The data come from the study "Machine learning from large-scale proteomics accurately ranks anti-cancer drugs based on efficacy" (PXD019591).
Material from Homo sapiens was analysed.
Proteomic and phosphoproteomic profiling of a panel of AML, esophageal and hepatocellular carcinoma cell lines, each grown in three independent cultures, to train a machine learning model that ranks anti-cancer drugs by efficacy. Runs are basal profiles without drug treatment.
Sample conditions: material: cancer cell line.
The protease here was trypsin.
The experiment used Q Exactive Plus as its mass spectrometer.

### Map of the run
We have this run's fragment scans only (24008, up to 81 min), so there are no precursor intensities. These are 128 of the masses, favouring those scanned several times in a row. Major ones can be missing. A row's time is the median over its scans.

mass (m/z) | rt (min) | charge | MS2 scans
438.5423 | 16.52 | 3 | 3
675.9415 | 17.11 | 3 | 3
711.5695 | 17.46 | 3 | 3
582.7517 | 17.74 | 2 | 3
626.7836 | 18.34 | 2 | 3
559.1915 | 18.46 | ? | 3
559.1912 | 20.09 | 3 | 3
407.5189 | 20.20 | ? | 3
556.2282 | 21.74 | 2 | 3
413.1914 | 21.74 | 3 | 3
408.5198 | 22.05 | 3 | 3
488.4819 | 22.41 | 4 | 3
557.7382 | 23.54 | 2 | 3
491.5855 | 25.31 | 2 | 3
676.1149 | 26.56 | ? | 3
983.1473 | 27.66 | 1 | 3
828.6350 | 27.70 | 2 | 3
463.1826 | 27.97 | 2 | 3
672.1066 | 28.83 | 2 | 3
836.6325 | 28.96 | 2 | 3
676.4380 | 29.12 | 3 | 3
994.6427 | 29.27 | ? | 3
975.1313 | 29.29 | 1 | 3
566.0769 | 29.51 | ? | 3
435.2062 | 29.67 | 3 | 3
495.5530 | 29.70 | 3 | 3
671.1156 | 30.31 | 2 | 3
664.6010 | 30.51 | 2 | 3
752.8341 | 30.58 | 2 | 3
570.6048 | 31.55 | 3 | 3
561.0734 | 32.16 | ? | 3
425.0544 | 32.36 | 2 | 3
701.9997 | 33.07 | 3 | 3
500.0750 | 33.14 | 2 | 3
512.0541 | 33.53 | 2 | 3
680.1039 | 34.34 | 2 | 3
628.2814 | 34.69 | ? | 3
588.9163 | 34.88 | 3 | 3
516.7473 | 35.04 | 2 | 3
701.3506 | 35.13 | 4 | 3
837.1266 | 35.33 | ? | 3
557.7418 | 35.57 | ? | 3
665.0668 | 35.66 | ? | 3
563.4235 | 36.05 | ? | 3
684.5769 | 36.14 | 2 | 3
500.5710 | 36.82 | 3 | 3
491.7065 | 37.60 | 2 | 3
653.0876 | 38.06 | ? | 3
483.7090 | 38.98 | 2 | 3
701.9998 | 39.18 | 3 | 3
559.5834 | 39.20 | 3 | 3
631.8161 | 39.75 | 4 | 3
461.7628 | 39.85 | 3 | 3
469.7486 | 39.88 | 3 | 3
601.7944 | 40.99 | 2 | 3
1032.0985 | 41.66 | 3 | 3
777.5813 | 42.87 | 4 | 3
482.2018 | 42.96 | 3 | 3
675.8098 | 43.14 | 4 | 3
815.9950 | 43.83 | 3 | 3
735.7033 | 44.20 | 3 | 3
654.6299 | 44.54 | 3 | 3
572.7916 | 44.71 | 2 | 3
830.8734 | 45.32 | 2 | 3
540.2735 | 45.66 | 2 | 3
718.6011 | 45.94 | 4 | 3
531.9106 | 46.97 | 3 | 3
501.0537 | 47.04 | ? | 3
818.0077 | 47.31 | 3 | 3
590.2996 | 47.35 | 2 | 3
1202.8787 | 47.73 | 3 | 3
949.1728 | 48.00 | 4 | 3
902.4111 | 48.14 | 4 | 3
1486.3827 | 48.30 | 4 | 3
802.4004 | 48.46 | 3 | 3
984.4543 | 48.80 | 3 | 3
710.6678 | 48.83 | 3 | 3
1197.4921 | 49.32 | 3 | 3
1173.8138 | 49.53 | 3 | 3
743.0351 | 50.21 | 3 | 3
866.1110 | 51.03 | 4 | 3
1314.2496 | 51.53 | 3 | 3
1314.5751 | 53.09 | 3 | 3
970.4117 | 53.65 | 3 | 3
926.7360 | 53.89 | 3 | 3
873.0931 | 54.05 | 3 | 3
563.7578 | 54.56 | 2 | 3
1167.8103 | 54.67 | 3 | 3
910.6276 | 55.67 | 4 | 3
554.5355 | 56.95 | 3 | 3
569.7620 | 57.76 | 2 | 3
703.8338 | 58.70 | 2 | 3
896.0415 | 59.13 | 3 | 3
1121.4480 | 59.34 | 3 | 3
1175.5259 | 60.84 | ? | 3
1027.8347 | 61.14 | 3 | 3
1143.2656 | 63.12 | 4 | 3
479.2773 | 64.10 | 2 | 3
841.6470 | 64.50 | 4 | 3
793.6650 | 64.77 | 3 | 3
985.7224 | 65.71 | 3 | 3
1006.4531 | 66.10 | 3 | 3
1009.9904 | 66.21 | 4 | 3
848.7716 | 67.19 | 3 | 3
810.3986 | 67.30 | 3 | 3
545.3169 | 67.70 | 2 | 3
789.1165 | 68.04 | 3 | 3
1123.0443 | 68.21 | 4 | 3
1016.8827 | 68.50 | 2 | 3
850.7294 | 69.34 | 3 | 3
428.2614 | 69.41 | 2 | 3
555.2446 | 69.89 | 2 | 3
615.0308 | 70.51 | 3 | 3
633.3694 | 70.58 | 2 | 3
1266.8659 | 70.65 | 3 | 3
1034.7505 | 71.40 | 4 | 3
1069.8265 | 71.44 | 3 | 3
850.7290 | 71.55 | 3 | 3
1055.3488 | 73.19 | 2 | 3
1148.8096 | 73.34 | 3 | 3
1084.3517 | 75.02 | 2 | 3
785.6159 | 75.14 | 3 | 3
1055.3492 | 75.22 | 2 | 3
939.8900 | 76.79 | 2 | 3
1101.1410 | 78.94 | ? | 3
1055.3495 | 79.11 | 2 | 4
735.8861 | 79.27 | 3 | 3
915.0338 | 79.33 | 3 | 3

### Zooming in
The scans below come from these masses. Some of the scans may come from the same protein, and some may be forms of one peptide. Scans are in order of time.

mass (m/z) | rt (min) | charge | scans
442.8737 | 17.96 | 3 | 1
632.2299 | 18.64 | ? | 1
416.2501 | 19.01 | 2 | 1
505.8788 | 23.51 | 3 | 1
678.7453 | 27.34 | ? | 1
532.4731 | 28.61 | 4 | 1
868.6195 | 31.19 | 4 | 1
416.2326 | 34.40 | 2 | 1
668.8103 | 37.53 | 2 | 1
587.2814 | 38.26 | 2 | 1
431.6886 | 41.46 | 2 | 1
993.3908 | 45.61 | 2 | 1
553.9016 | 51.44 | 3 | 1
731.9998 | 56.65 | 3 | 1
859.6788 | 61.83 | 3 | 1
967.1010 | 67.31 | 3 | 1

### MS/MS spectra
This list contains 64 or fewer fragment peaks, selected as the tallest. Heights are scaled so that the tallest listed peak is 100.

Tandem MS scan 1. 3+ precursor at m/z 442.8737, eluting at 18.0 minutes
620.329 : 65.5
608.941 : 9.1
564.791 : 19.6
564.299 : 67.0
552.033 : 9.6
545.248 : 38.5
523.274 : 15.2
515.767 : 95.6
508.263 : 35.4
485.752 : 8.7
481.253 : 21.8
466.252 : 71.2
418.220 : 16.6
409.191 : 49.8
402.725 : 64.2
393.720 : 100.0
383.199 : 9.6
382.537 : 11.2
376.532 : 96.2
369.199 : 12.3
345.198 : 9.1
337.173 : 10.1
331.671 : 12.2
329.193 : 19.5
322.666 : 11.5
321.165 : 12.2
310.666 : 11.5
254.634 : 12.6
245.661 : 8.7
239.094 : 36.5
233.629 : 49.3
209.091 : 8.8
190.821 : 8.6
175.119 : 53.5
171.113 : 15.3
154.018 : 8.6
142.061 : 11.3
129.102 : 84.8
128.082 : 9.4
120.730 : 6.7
Peak assignments:
mz,ion
175.119,y1
369.199,y3
466.252,y4
233.629,y4 2+
523.274,y5
620.329,y6
310.666,y6 2+
409.191,y11 3+
515.767,y10-H3PO4 2+
564.299,y11-H3PO4 2+
171.113,a2
Proposed sequence: TPGRQS(ph)PGPGHR
Confidence in the match: high, 99%

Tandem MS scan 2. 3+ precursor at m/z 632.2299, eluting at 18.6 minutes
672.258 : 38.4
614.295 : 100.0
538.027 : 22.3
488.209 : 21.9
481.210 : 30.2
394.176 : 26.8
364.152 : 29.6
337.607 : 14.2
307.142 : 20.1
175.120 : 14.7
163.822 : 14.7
Peak assignments:
mz,ion
307.142,y2
394.176,y3
481.210,y4
488.209,b4
672.258,b6-H3PO4
Proposed sequence: RDTDS(ph)DTQDANDSSC(cam)K
Confidence in the match: medium, 80%

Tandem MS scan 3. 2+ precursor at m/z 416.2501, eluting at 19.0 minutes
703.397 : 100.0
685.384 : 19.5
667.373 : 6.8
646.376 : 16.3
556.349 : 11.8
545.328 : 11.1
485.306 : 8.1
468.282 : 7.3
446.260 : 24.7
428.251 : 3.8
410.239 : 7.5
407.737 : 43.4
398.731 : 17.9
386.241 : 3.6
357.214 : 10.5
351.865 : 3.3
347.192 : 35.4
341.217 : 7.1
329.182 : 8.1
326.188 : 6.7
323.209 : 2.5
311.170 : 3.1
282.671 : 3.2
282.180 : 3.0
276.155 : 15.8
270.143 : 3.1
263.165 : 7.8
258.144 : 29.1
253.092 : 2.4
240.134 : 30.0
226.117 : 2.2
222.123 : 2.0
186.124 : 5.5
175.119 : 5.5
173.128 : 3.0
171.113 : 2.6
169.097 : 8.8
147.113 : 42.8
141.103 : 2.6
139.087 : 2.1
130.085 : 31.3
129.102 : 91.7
Peak assignments:
mz,ion
147.113,y1
276.155,y2
347.192,y3
446.260,y4
545.328,y5
646.376,y6
703.397,y7
186.124,b2
386.241,b4
485.306,b5
556.349,b6
685.384,b7
129.102,y1-H2O
130.085,y1-NH3
258.144,y2-H2O
329.182,y3-H2O
428.251,y4-H2O
169.097,b2-NH3
270.143,b3-NH3
468.282,b5-NH3
667.373,b7-H2O
407.737,precursor-NH3 2+
171.113,internal VA
357.214,internal GTVV
Proposed sequence: KGTVVAEK
Confidence in the match: high, 99%

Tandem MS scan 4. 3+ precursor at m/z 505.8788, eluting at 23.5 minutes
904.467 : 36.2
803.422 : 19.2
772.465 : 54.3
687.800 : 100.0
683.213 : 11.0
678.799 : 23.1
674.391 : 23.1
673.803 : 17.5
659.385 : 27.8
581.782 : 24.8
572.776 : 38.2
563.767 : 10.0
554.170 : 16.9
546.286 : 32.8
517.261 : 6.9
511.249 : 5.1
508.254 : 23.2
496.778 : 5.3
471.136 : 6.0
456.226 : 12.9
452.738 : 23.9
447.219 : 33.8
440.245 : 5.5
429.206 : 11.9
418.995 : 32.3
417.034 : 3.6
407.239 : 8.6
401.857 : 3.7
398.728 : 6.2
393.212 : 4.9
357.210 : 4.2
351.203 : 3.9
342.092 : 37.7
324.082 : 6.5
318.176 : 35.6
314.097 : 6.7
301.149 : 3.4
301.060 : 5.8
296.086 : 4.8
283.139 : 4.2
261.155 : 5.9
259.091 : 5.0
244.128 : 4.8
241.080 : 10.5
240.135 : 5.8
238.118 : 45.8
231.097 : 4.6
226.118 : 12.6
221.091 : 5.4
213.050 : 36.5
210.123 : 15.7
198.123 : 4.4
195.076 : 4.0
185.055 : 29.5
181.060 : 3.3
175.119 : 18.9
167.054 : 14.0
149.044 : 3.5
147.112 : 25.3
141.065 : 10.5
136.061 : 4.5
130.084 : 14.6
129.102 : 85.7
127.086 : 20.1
Peak assignments:
mz,ion
147.112,y1
261.155,y2
318.176,y3
447.219,y4
546.286,y5
803.422,y7
904.467,y8
452.738,y8 2+
517.261,y9 2+
581.782,y10 2+
129.102,y1-H2O
130.084,y1-NH3
244.128,y2-NH3
301.149,y3-NH3
429.206,y4-H2O
393.212,y7-H2O 2+
508.254,y9-H2O 2+
572.776,y10-H2O 2+
673.803,y12-H3PO4 2+
141.065,b2-H3PO4
357.210,internal EKV
Proposed sequence: AS(ph)DEETEKVEGNK
Confidence in the match: high, 99%

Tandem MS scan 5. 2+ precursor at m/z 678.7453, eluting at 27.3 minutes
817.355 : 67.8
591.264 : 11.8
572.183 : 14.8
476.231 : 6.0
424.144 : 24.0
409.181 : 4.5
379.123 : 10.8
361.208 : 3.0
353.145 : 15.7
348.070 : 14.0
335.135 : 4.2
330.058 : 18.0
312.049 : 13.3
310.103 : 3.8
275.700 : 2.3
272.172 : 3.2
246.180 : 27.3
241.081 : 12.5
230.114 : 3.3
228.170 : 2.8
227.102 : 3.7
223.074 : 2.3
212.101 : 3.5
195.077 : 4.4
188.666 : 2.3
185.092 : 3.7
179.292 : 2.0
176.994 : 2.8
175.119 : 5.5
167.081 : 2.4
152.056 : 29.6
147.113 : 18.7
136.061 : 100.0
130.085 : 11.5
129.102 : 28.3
Peak assignments:
mz,ion
147.113,y1
246.180,y2
361.208,y3
476.231,y4
591.264,y5
817.355,y7
409.181,y7 2+
129.102,y1-H2O
130.085,y1-NH3
228.170,y2-H2O
241.081,b2-NH3
230.114,a2
572.183,internal PEDDD
Proposed sequence: QES(ph)DPEDDDVK
Confidence in the match: high, 99%

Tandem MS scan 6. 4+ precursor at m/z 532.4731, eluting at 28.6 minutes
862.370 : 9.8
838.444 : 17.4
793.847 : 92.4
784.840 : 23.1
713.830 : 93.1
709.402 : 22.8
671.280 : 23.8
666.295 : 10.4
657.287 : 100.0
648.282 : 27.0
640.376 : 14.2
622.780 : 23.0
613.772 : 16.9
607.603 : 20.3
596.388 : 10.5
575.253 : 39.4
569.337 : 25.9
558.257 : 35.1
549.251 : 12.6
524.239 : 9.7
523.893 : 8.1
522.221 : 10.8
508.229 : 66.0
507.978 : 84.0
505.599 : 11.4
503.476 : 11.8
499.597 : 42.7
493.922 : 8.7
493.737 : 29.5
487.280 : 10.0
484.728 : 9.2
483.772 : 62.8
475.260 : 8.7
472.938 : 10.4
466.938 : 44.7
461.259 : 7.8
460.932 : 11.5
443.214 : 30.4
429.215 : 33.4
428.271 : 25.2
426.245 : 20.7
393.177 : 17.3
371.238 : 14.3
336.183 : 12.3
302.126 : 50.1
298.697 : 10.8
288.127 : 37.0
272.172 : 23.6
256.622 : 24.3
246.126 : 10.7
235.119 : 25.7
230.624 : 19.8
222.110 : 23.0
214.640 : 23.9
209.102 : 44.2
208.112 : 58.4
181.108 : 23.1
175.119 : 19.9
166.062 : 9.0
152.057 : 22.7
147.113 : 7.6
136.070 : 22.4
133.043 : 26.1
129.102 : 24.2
Peak assignments:
mz,ion
175.119,y1
272.172,y2
428.271,y3
214.640,y3 2+
336.183,y5 2+
429.215,y7 2+
493.737,y8 2+
558.257,y9 2+
622.780,y10 2+
209.102,b2
443.214,b4
222.110,b4 2+
302.126,b5 2+
484.728,y8-H2O 2+
549.251,y9-H2O 2+
613.772,y10-H2O 2+
657.287,y11-H3PO4 2+
713.830,y12-H3PO4 2+
793.847,y13-H3PO4 2+
862.370,y14-H3PO4 2+
393.177,b7-H3PO4 2+
522.221,b9-H3PO4 2+
181.108,a2
507.978,precursor-H3PO4 4+
235.119,internal PH
508.229,internal PHC(cam)L
133.043,imm. C(cam)
Proposed sequence: HAPHC(cam)LS(ph)EEEGEQDRPR
Confidence in the match: high, 99%

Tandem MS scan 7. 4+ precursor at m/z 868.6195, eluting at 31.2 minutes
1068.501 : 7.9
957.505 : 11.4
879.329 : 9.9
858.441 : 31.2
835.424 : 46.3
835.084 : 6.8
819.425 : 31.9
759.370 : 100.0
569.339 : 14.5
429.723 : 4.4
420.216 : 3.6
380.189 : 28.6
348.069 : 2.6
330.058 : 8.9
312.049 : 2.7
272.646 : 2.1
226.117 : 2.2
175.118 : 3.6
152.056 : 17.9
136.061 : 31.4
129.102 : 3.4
Peak assignments: none made
Proposed sequence: no confident match

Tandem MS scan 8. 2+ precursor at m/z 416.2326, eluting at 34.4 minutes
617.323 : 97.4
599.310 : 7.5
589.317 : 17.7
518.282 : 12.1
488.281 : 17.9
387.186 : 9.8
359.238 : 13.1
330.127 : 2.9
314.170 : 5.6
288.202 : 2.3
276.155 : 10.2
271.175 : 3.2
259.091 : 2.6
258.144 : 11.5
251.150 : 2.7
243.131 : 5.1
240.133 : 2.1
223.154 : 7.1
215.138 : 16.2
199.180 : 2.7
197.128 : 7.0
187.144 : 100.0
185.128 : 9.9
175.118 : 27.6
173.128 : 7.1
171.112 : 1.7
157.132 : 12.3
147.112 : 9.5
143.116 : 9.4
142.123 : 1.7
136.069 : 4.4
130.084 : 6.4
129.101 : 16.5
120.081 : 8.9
Peak assignments:
mz,ion
175.118,y1
288.202,y2
359.238,y3
488.281,y4
617.323,y5
215.138,b2
271.175,y2-NH3
599.310,y5-H2O
197.128,b2-H2O
187.144,a2
157.132,internal AI-CO
185.128,internal AI
243.131,internal LE
259.091,internal EE
314.170,internal EAI
330.127,internal EEA
Proposed sequence: TLEEAIR
Confidence in the match: fairly high, 85%
Not ruled out: TLEEALR, very low, 5%
Mass alone cannot separate the I and L versions.

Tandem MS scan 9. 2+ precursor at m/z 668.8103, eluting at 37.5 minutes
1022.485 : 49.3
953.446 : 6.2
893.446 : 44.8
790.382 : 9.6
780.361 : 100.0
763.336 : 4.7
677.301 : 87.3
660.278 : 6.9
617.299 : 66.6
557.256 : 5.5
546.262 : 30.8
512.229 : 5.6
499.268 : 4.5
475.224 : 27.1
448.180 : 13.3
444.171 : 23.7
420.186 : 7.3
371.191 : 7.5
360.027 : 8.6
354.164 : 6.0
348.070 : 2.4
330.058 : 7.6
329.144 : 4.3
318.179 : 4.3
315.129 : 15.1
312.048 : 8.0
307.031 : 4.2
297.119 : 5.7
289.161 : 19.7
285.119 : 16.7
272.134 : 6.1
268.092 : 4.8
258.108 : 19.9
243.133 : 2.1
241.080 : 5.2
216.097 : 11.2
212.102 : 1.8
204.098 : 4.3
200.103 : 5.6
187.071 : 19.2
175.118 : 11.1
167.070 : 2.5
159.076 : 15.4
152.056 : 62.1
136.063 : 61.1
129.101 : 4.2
Peak assignments:
mz,ion
175.118,y1
289.161,y2
475.224,y4
546.262,y5
617.299,y6
780.361,y7
893.446,y8
1022.485,y9
187.071,b2
315.129,b3
444.171,b4
557.256,b5
272.134,y2-NH3
763.336,y7-NH3
297.119,b3-H2O
159.076,a2
200.103,internal AQ
243.133,internal EL
258.108,internal QE
329.144,internal AQE
371.191,internal QEL
Proposed sequence: DAQELYAAGENR
Confidence in the match: high, 99%

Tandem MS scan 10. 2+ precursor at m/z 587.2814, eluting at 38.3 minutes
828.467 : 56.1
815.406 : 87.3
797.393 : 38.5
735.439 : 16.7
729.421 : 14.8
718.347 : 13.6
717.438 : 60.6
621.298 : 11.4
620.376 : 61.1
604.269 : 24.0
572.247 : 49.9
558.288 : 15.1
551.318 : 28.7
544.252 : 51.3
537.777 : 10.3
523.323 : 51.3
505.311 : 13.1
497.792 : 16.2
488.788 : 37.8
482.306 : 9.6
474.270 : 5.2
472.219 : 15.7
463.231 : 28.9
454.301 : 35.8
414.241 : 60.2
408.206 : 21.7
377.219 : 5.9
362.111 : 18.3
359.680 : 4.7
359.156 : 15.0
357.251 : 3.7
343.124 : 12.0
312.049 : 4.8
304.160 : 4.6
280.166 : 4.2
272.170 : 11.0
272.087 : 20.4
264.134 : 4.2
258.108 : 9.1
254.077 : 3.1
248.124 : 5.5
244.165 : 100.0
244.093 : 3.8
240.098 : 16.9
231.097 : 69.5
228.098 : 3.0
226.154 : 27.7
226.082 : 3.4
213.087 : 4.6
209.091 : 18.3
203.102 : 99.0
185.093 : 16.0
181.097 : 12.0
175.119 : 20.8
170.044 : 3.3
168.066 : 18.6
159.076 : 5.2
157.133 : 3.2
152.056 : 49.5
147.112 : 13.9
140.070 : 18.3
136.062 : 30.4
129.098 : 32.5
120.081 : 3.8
Peak assignments:
mz,ion
147.112,y1
244.165,y2
357.251,y3
454.301,y4
621.298,y5
718.347,y6
359.680,y6 2+
815.406,y7
408.206,y7 2+
231.097,b2
359.156,b3
226.154,y2-H2O
523.323,y5-H3PO4
604.269,y5-NH3
620.376,y6-H3PO4
797.393,y7-H2O
463.231,y8-H2O 2+
213.087,b2-H2O
203.102,a2
240.098,internal EQ-H2O
258.108,internal EQ
362.111,internal PPS(ph)
572.247,internal PPS(ph)PL
Proposed sequence: TEQPPS(ph)PLPK
Confidence in the match: high, 99%

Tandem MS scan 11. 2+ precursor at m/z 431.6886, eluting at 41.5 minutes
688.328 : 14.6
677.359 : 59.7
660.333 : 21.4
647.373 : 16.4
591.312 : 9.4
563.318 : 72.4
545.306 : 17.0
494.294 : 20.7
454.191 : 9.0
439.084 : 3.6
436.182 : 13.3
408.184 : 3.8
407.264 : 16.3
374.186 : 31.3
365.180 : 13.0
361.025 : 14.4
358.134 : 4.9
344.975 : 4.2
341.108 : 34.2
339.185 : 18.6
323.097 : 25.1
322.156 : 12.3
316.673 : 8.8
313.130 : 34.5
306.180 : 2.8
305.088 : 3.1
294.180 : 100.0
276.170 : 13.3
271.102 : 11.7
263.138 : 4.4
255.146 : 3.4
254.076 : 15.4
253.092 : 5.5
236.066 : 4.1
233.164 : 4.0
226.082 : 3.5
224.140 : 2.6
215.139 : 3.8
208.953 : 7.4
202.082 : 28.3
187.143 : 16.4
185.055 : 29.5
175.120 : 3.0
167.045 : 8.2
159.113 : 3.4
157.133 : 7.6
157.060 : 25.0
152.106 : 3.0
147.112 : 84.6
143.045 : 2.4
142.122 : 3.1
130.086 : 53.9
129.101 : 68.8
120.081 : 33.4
Peak assignments:
mz,ion
147.112,y1
294.180,y2
407.264,y3
494.294,y4
202.082,b2
129.101,y1-H2O
130.086,y1-NH3
276.170,y2-H2O
563.318,y5-H3PO4
677.359,y6-H3PO4
339.185,y6-H3PO4 2+
185.055,b2-NH3
271.102,b3-H3PO4
358.134,b4-H3PO4
439.084,b4-NH3
120.081,imm. F
Proposed sequence: SNS(ph)SLFK
Confidence in the match: high, 99%

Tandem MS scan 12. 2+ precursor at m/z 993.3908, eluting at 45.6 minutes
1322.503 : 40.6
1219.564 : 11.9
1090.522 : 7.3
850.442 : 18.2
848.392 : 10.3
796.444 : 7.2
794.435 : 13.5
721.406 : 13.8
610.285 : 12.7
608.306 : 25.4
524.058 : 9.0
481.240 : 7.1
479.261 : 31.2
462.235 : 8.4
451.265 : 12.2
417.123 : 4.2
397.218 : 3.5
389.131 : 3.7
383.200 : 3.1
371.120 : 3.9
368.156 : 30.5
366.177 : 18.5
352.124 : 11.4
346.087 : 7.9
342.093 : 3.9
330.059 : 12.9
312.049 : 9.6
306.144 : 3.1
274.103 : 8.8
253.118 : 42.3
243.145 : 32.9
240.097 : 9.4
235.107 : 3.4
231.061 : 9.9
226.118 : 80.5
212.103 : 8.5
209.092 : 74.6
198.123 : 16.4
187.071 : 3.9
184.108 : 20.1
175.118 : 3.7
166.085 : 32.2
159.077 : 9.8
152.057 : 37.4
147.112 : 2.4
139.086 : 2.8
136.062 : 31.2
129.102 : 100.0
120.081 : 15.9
Peak assignments:
mz,ion
166.085,y1
253.118,y2
243.145,b2
397.218,b4
608.306,b6
721.406,b7
850.442,b8
235.107,y2-H2O
306.144,y3-H2O
226.118,b2-NH3
1090.522,b11-H3PO4
1219.564,b12-H3PO4
610.285,b12-H3PO4 2+
274.103,internal DAS
346.087,internal DDD
366.177,internal PGPN
389.131,internal DDAS
417.123,internal DDDA
479.261,internal PGPNI
120.081,imm. F
Proposed sequence: NKPGPNIES(ph)GNEDDDASF
Confidence in the match: high, 99%

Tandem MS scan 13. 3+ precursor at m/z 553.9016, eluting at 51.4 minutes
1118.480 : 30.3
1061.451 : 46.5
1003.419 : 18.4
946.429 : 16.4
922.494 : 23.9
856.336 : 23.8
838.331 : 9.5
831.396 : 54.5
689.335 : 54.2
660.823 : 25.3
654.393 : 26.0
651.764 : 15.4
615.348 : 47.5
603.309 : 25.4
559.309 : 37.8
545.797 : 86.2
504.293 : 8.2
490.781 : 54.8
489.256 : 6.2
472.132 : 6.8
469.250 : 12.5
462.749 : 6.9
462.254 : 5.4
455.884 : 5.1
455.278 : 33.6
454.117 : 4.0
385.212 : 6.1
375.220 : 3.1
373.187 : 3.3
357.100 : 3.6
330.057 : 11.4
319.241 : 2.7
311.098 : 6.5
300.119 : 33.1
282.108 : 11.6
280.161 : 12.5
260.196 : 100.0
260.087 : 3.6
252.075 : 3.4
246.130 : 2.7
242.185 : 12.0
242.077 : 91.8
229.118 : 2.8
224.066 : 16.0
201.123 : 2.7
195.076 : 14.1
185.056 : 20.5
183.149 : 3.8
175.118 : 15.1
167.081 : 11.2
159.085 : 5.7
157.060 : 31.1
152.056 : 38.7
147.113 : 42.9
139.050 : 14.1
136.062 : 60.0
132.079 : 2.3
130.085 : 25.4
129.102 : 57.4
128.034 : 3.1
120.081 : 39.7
Peak assignments:
mz,ion
147.113,y1
260.196,y2
375.220,y3
462.254,y4
559.309,y5
280.161,y5 2+
489.256,y8 2+
545.797,y9 2+
603.309,y10 2+
660.823,y11 2+
689.335,y12 2+
129.102,y1-H2O
130.085,y1-NH3
242.185,y2-H2O
185.056,b2-H3PO4
242.077,b3-H3PO4
357.100,b4-H3PO4
472.132,b5-H3PO4
856.336,b8-H3PO4
1003.419,b9-H3PO4
651.764,b12-H3PO4 2+
201.123,internal DL-CO
229.118,internal DL
282.108,internal PSD-H2O
300.119,internal PSD
120.081,imm. F
Proposed sequence: S(ph)DGDDLRDFPSDLK
Confidence in the match: high, 99%

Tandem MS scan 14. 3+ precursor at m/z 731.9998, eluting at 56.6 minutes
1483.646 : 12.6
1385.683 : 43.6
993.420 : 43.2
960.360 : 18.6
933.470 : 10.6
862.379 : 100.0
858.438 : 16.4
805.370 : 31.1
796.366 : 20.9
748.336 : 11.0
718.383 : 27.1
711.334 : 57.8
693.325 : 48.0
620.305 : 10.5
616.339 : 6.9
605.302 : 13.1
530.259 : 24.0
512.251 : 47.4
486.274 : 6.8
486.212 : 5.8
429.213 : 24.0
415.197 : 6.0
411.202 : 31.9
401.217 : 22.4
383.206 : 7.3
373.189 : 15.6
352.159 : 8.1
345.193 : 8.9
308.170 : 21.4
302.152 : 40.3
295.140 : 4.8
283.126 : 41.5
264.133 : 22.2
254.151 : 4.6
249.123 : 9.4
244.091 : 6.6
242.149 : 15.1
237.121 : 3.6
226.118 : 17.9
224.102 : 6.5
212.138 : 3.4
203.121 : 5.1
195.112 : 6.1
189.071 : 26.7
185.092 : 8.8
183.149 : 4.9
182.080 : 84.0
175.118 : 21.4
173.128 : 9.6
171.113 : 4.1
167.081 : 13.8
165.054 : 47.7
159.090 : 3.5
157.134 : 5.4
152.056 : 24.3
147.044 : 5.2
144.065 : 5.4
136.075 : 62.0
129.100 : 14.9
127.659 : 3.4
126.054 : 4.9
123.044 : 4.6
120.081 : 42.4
Peak assignments:
mz,ion
182.080,y1
283.126,y2
711.334,y6
171.113,b2
308.170,b3
605.302,b6
718.383,b7
933.470,b10
1483.646,b15
693.325,y6-H2O
858.438,b9-H2O
1385.683,b15-H3PO4
429.213,internal PPSF
530.259,internal PPSFT
120.081,imm. F
136.075,imm. Y
Proposed sequence: LGHPEALSAGTGS(ph)PQPPSFTY
Confidence in the match: medium, 75%
Not ruled out: LGHPEALSAGT(ph)GSPQPPSFTY, very low, 5%; LGHPEALS(ph)AGTGSPQPPSFTY, very low, 5%
Localization is not certain.

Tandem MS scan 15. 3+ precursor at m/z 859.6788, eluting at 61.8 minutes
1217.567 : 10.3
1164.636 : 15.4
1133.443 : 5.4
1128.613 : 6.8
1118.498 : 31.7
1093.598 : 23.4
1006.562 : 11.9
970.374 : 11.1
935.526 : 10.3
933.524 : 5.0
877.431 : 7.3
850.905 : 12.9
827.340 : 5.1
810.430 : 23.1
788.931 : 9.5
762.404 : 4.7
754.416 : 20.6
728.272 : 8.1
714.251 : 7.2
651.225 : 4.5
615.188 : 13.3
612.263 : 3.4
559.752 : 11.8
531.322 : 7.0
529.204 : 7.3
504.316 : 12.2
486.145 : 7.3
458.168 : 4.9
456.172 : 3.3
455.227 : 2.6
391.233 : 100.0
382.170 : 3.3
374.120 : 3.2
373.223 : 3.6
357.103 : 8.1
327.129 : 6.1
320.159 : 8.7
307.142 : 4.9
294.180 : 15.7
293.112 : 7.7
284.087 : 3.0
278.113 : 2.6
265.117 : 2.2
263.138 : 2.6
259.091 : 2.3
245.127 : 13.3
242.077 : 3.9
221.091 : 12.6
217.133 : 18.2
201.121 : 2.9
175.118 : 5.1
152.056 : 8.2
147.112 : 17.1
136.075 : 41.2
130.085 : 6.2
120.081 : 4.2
Peak assignments:
mz,ion
147.112,y1
294.180,y2
391.233,y3
504.316,y4
762.404,y6
877.431,y7
221.091,b2
320.159,b3
612.263,b5
970.374,b8
1133.443,b9
130.085,y1-NH3
373.223,y3-H2O
1118.498,y10-H3PO4
559.752,y10-H3PO4 2+
1217.567,y11-H3PO4
217.133,internal PF-CO
245.127,internal PF
259.091,internal EE
263.138,internal VY
265.117,internal YE-CO
278.113,internal NY
293.112,internal YE
374.120,internal EDE
120.081,imm. F
136.075,imm. Y
Proposed sequence: YGVYEDENYEVGS(ph)DDEEIPFK
Confidence in the match: high, 99%

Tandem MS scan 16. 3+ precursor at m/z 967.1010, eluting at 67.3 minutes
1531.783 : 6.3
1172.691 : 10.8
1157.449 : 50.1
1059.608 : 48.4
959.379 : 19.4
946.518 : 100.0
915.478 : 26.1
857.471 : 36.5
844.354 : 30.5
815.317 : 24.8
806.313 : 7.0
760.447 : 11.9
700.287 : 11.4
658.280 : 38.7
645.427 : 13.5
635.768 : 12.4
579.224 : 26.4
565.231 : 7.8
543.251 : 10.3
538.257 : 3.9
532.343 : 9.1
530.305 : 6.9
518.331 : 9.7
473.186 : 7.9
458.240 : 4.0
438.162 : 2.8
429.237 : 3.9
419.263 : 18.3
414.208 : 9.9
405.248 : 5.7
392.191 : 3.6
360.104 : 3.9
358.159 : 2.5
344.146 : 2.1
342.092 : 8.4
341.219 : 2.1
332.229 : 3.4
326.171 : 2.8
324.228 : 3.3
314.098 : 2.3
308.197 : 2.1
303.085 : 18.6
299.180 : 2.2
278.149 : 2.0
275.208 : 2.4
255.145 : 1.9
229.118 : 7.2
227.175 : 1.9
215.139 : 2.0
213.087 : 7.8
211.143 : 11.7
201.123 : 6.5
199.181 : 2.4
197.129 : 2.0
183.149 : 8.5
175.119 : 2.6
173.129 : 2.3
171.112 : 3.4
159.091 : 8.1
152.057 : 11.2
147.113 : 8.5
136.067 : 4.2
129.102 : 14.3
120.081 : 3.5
Peak assignments:
mz,ion
147.113,y1
275.208,y2
332.229,y3
419.263,y4
532.343,y5
645.427,y6
760.447,y7
946.518,y9
1059.608,y10
530.305,y10 2+
1172.691,y11
1531.783,y14
299.180,b3
414.208,b4
543.251,b5
658.280,b6
844.354,b7
959.379,b8
129.102,y1-H2O
1157.449,b10-H3PO4
579.224,b10-H3PO4 2+
635.768,b11-H3PO4 2+
700.287,b12-H3PO4 2+
815.317,b14-H3PO4 2+
171.112,internal LG
173.129,internal LS-CO
199.181,internal LL-CO
201.123,internal LS
227.175,internal LL
229.118,internal DL
342.092,internal DED-H2O
344.146,internal DDL
358.159,internal LED
360.104,internal DED
429.237,internal DLLS
473.186,internal LEDD
159.091,imm. W
Proposed sequence: RAADEDWDS(ph)ELEDDLLGEDLLSGKK
Confidence in the match: high, 99%

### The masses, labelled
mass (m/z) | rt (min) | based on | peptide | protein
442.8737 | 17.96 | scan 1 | TPGRQS(ph)PGPGHR | AXIN1
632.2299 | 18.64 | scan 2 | RDTDS(ph)DTQDANDSSC(cam)K (uncertain) | DLGAP4, if the peptide is right
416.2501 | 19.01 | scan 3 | KGTVVAEK | CORO1A
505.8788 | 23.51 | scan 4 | AS(ph)DEETEKVEGNK | EIF5B
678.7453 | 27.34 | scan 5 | QES(ph)DPEDDDVK | PNN
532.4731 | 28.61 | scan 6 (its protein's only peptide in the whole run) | HAPHC(cam)LS(ph)EEEGEQDRPR | DNAJB6 (rests on one peptide)
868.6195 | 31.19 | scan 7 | unknown | -
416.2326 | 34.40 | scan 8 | TLEEAIR | ANXA11 (or a close relative)
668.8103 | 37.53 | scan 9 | DAQELYAAGENR | ANXA11
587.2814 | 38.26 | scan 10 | TEQPPS(ph)PLPK | TMEM131
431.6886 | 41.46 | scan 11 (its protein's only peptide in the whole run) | SNS(ph)SLFK | TRPM2 (rests on one peptide)
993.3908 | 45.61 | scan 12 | NKPGPNIES(ph)GNEDDDASF | EIF5B
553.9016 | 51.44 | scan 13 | S(ph)DGDDLRDFPSDLK | XPC
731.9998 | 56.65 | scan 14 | LGHPEALSAGTGS(ph)PQPPSFTY (site uncertain) | ZYX
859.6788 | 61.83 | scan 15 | YGVYEDENYEVGS(ph)DDEEIPFK | RNF113A
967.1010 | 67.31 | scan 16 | RAADEDWDS(ph)ELEDDLLGEDLLSGKK | RBM33

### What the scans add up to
- Scans 4 and 12: 2 peptides of Eukaryotic translation initiation factor 5B (EIF5B, O60841). These scans cover residues 206-223 and 510-522 of its 1220 residues.
- Scans 8 and 9: 2 peptides of Annexin A11 (ANXA11, P50995). These scans cover residues 321-327 and 360-371 of its 505 residues. 1 of the peptides could also come from a close relative.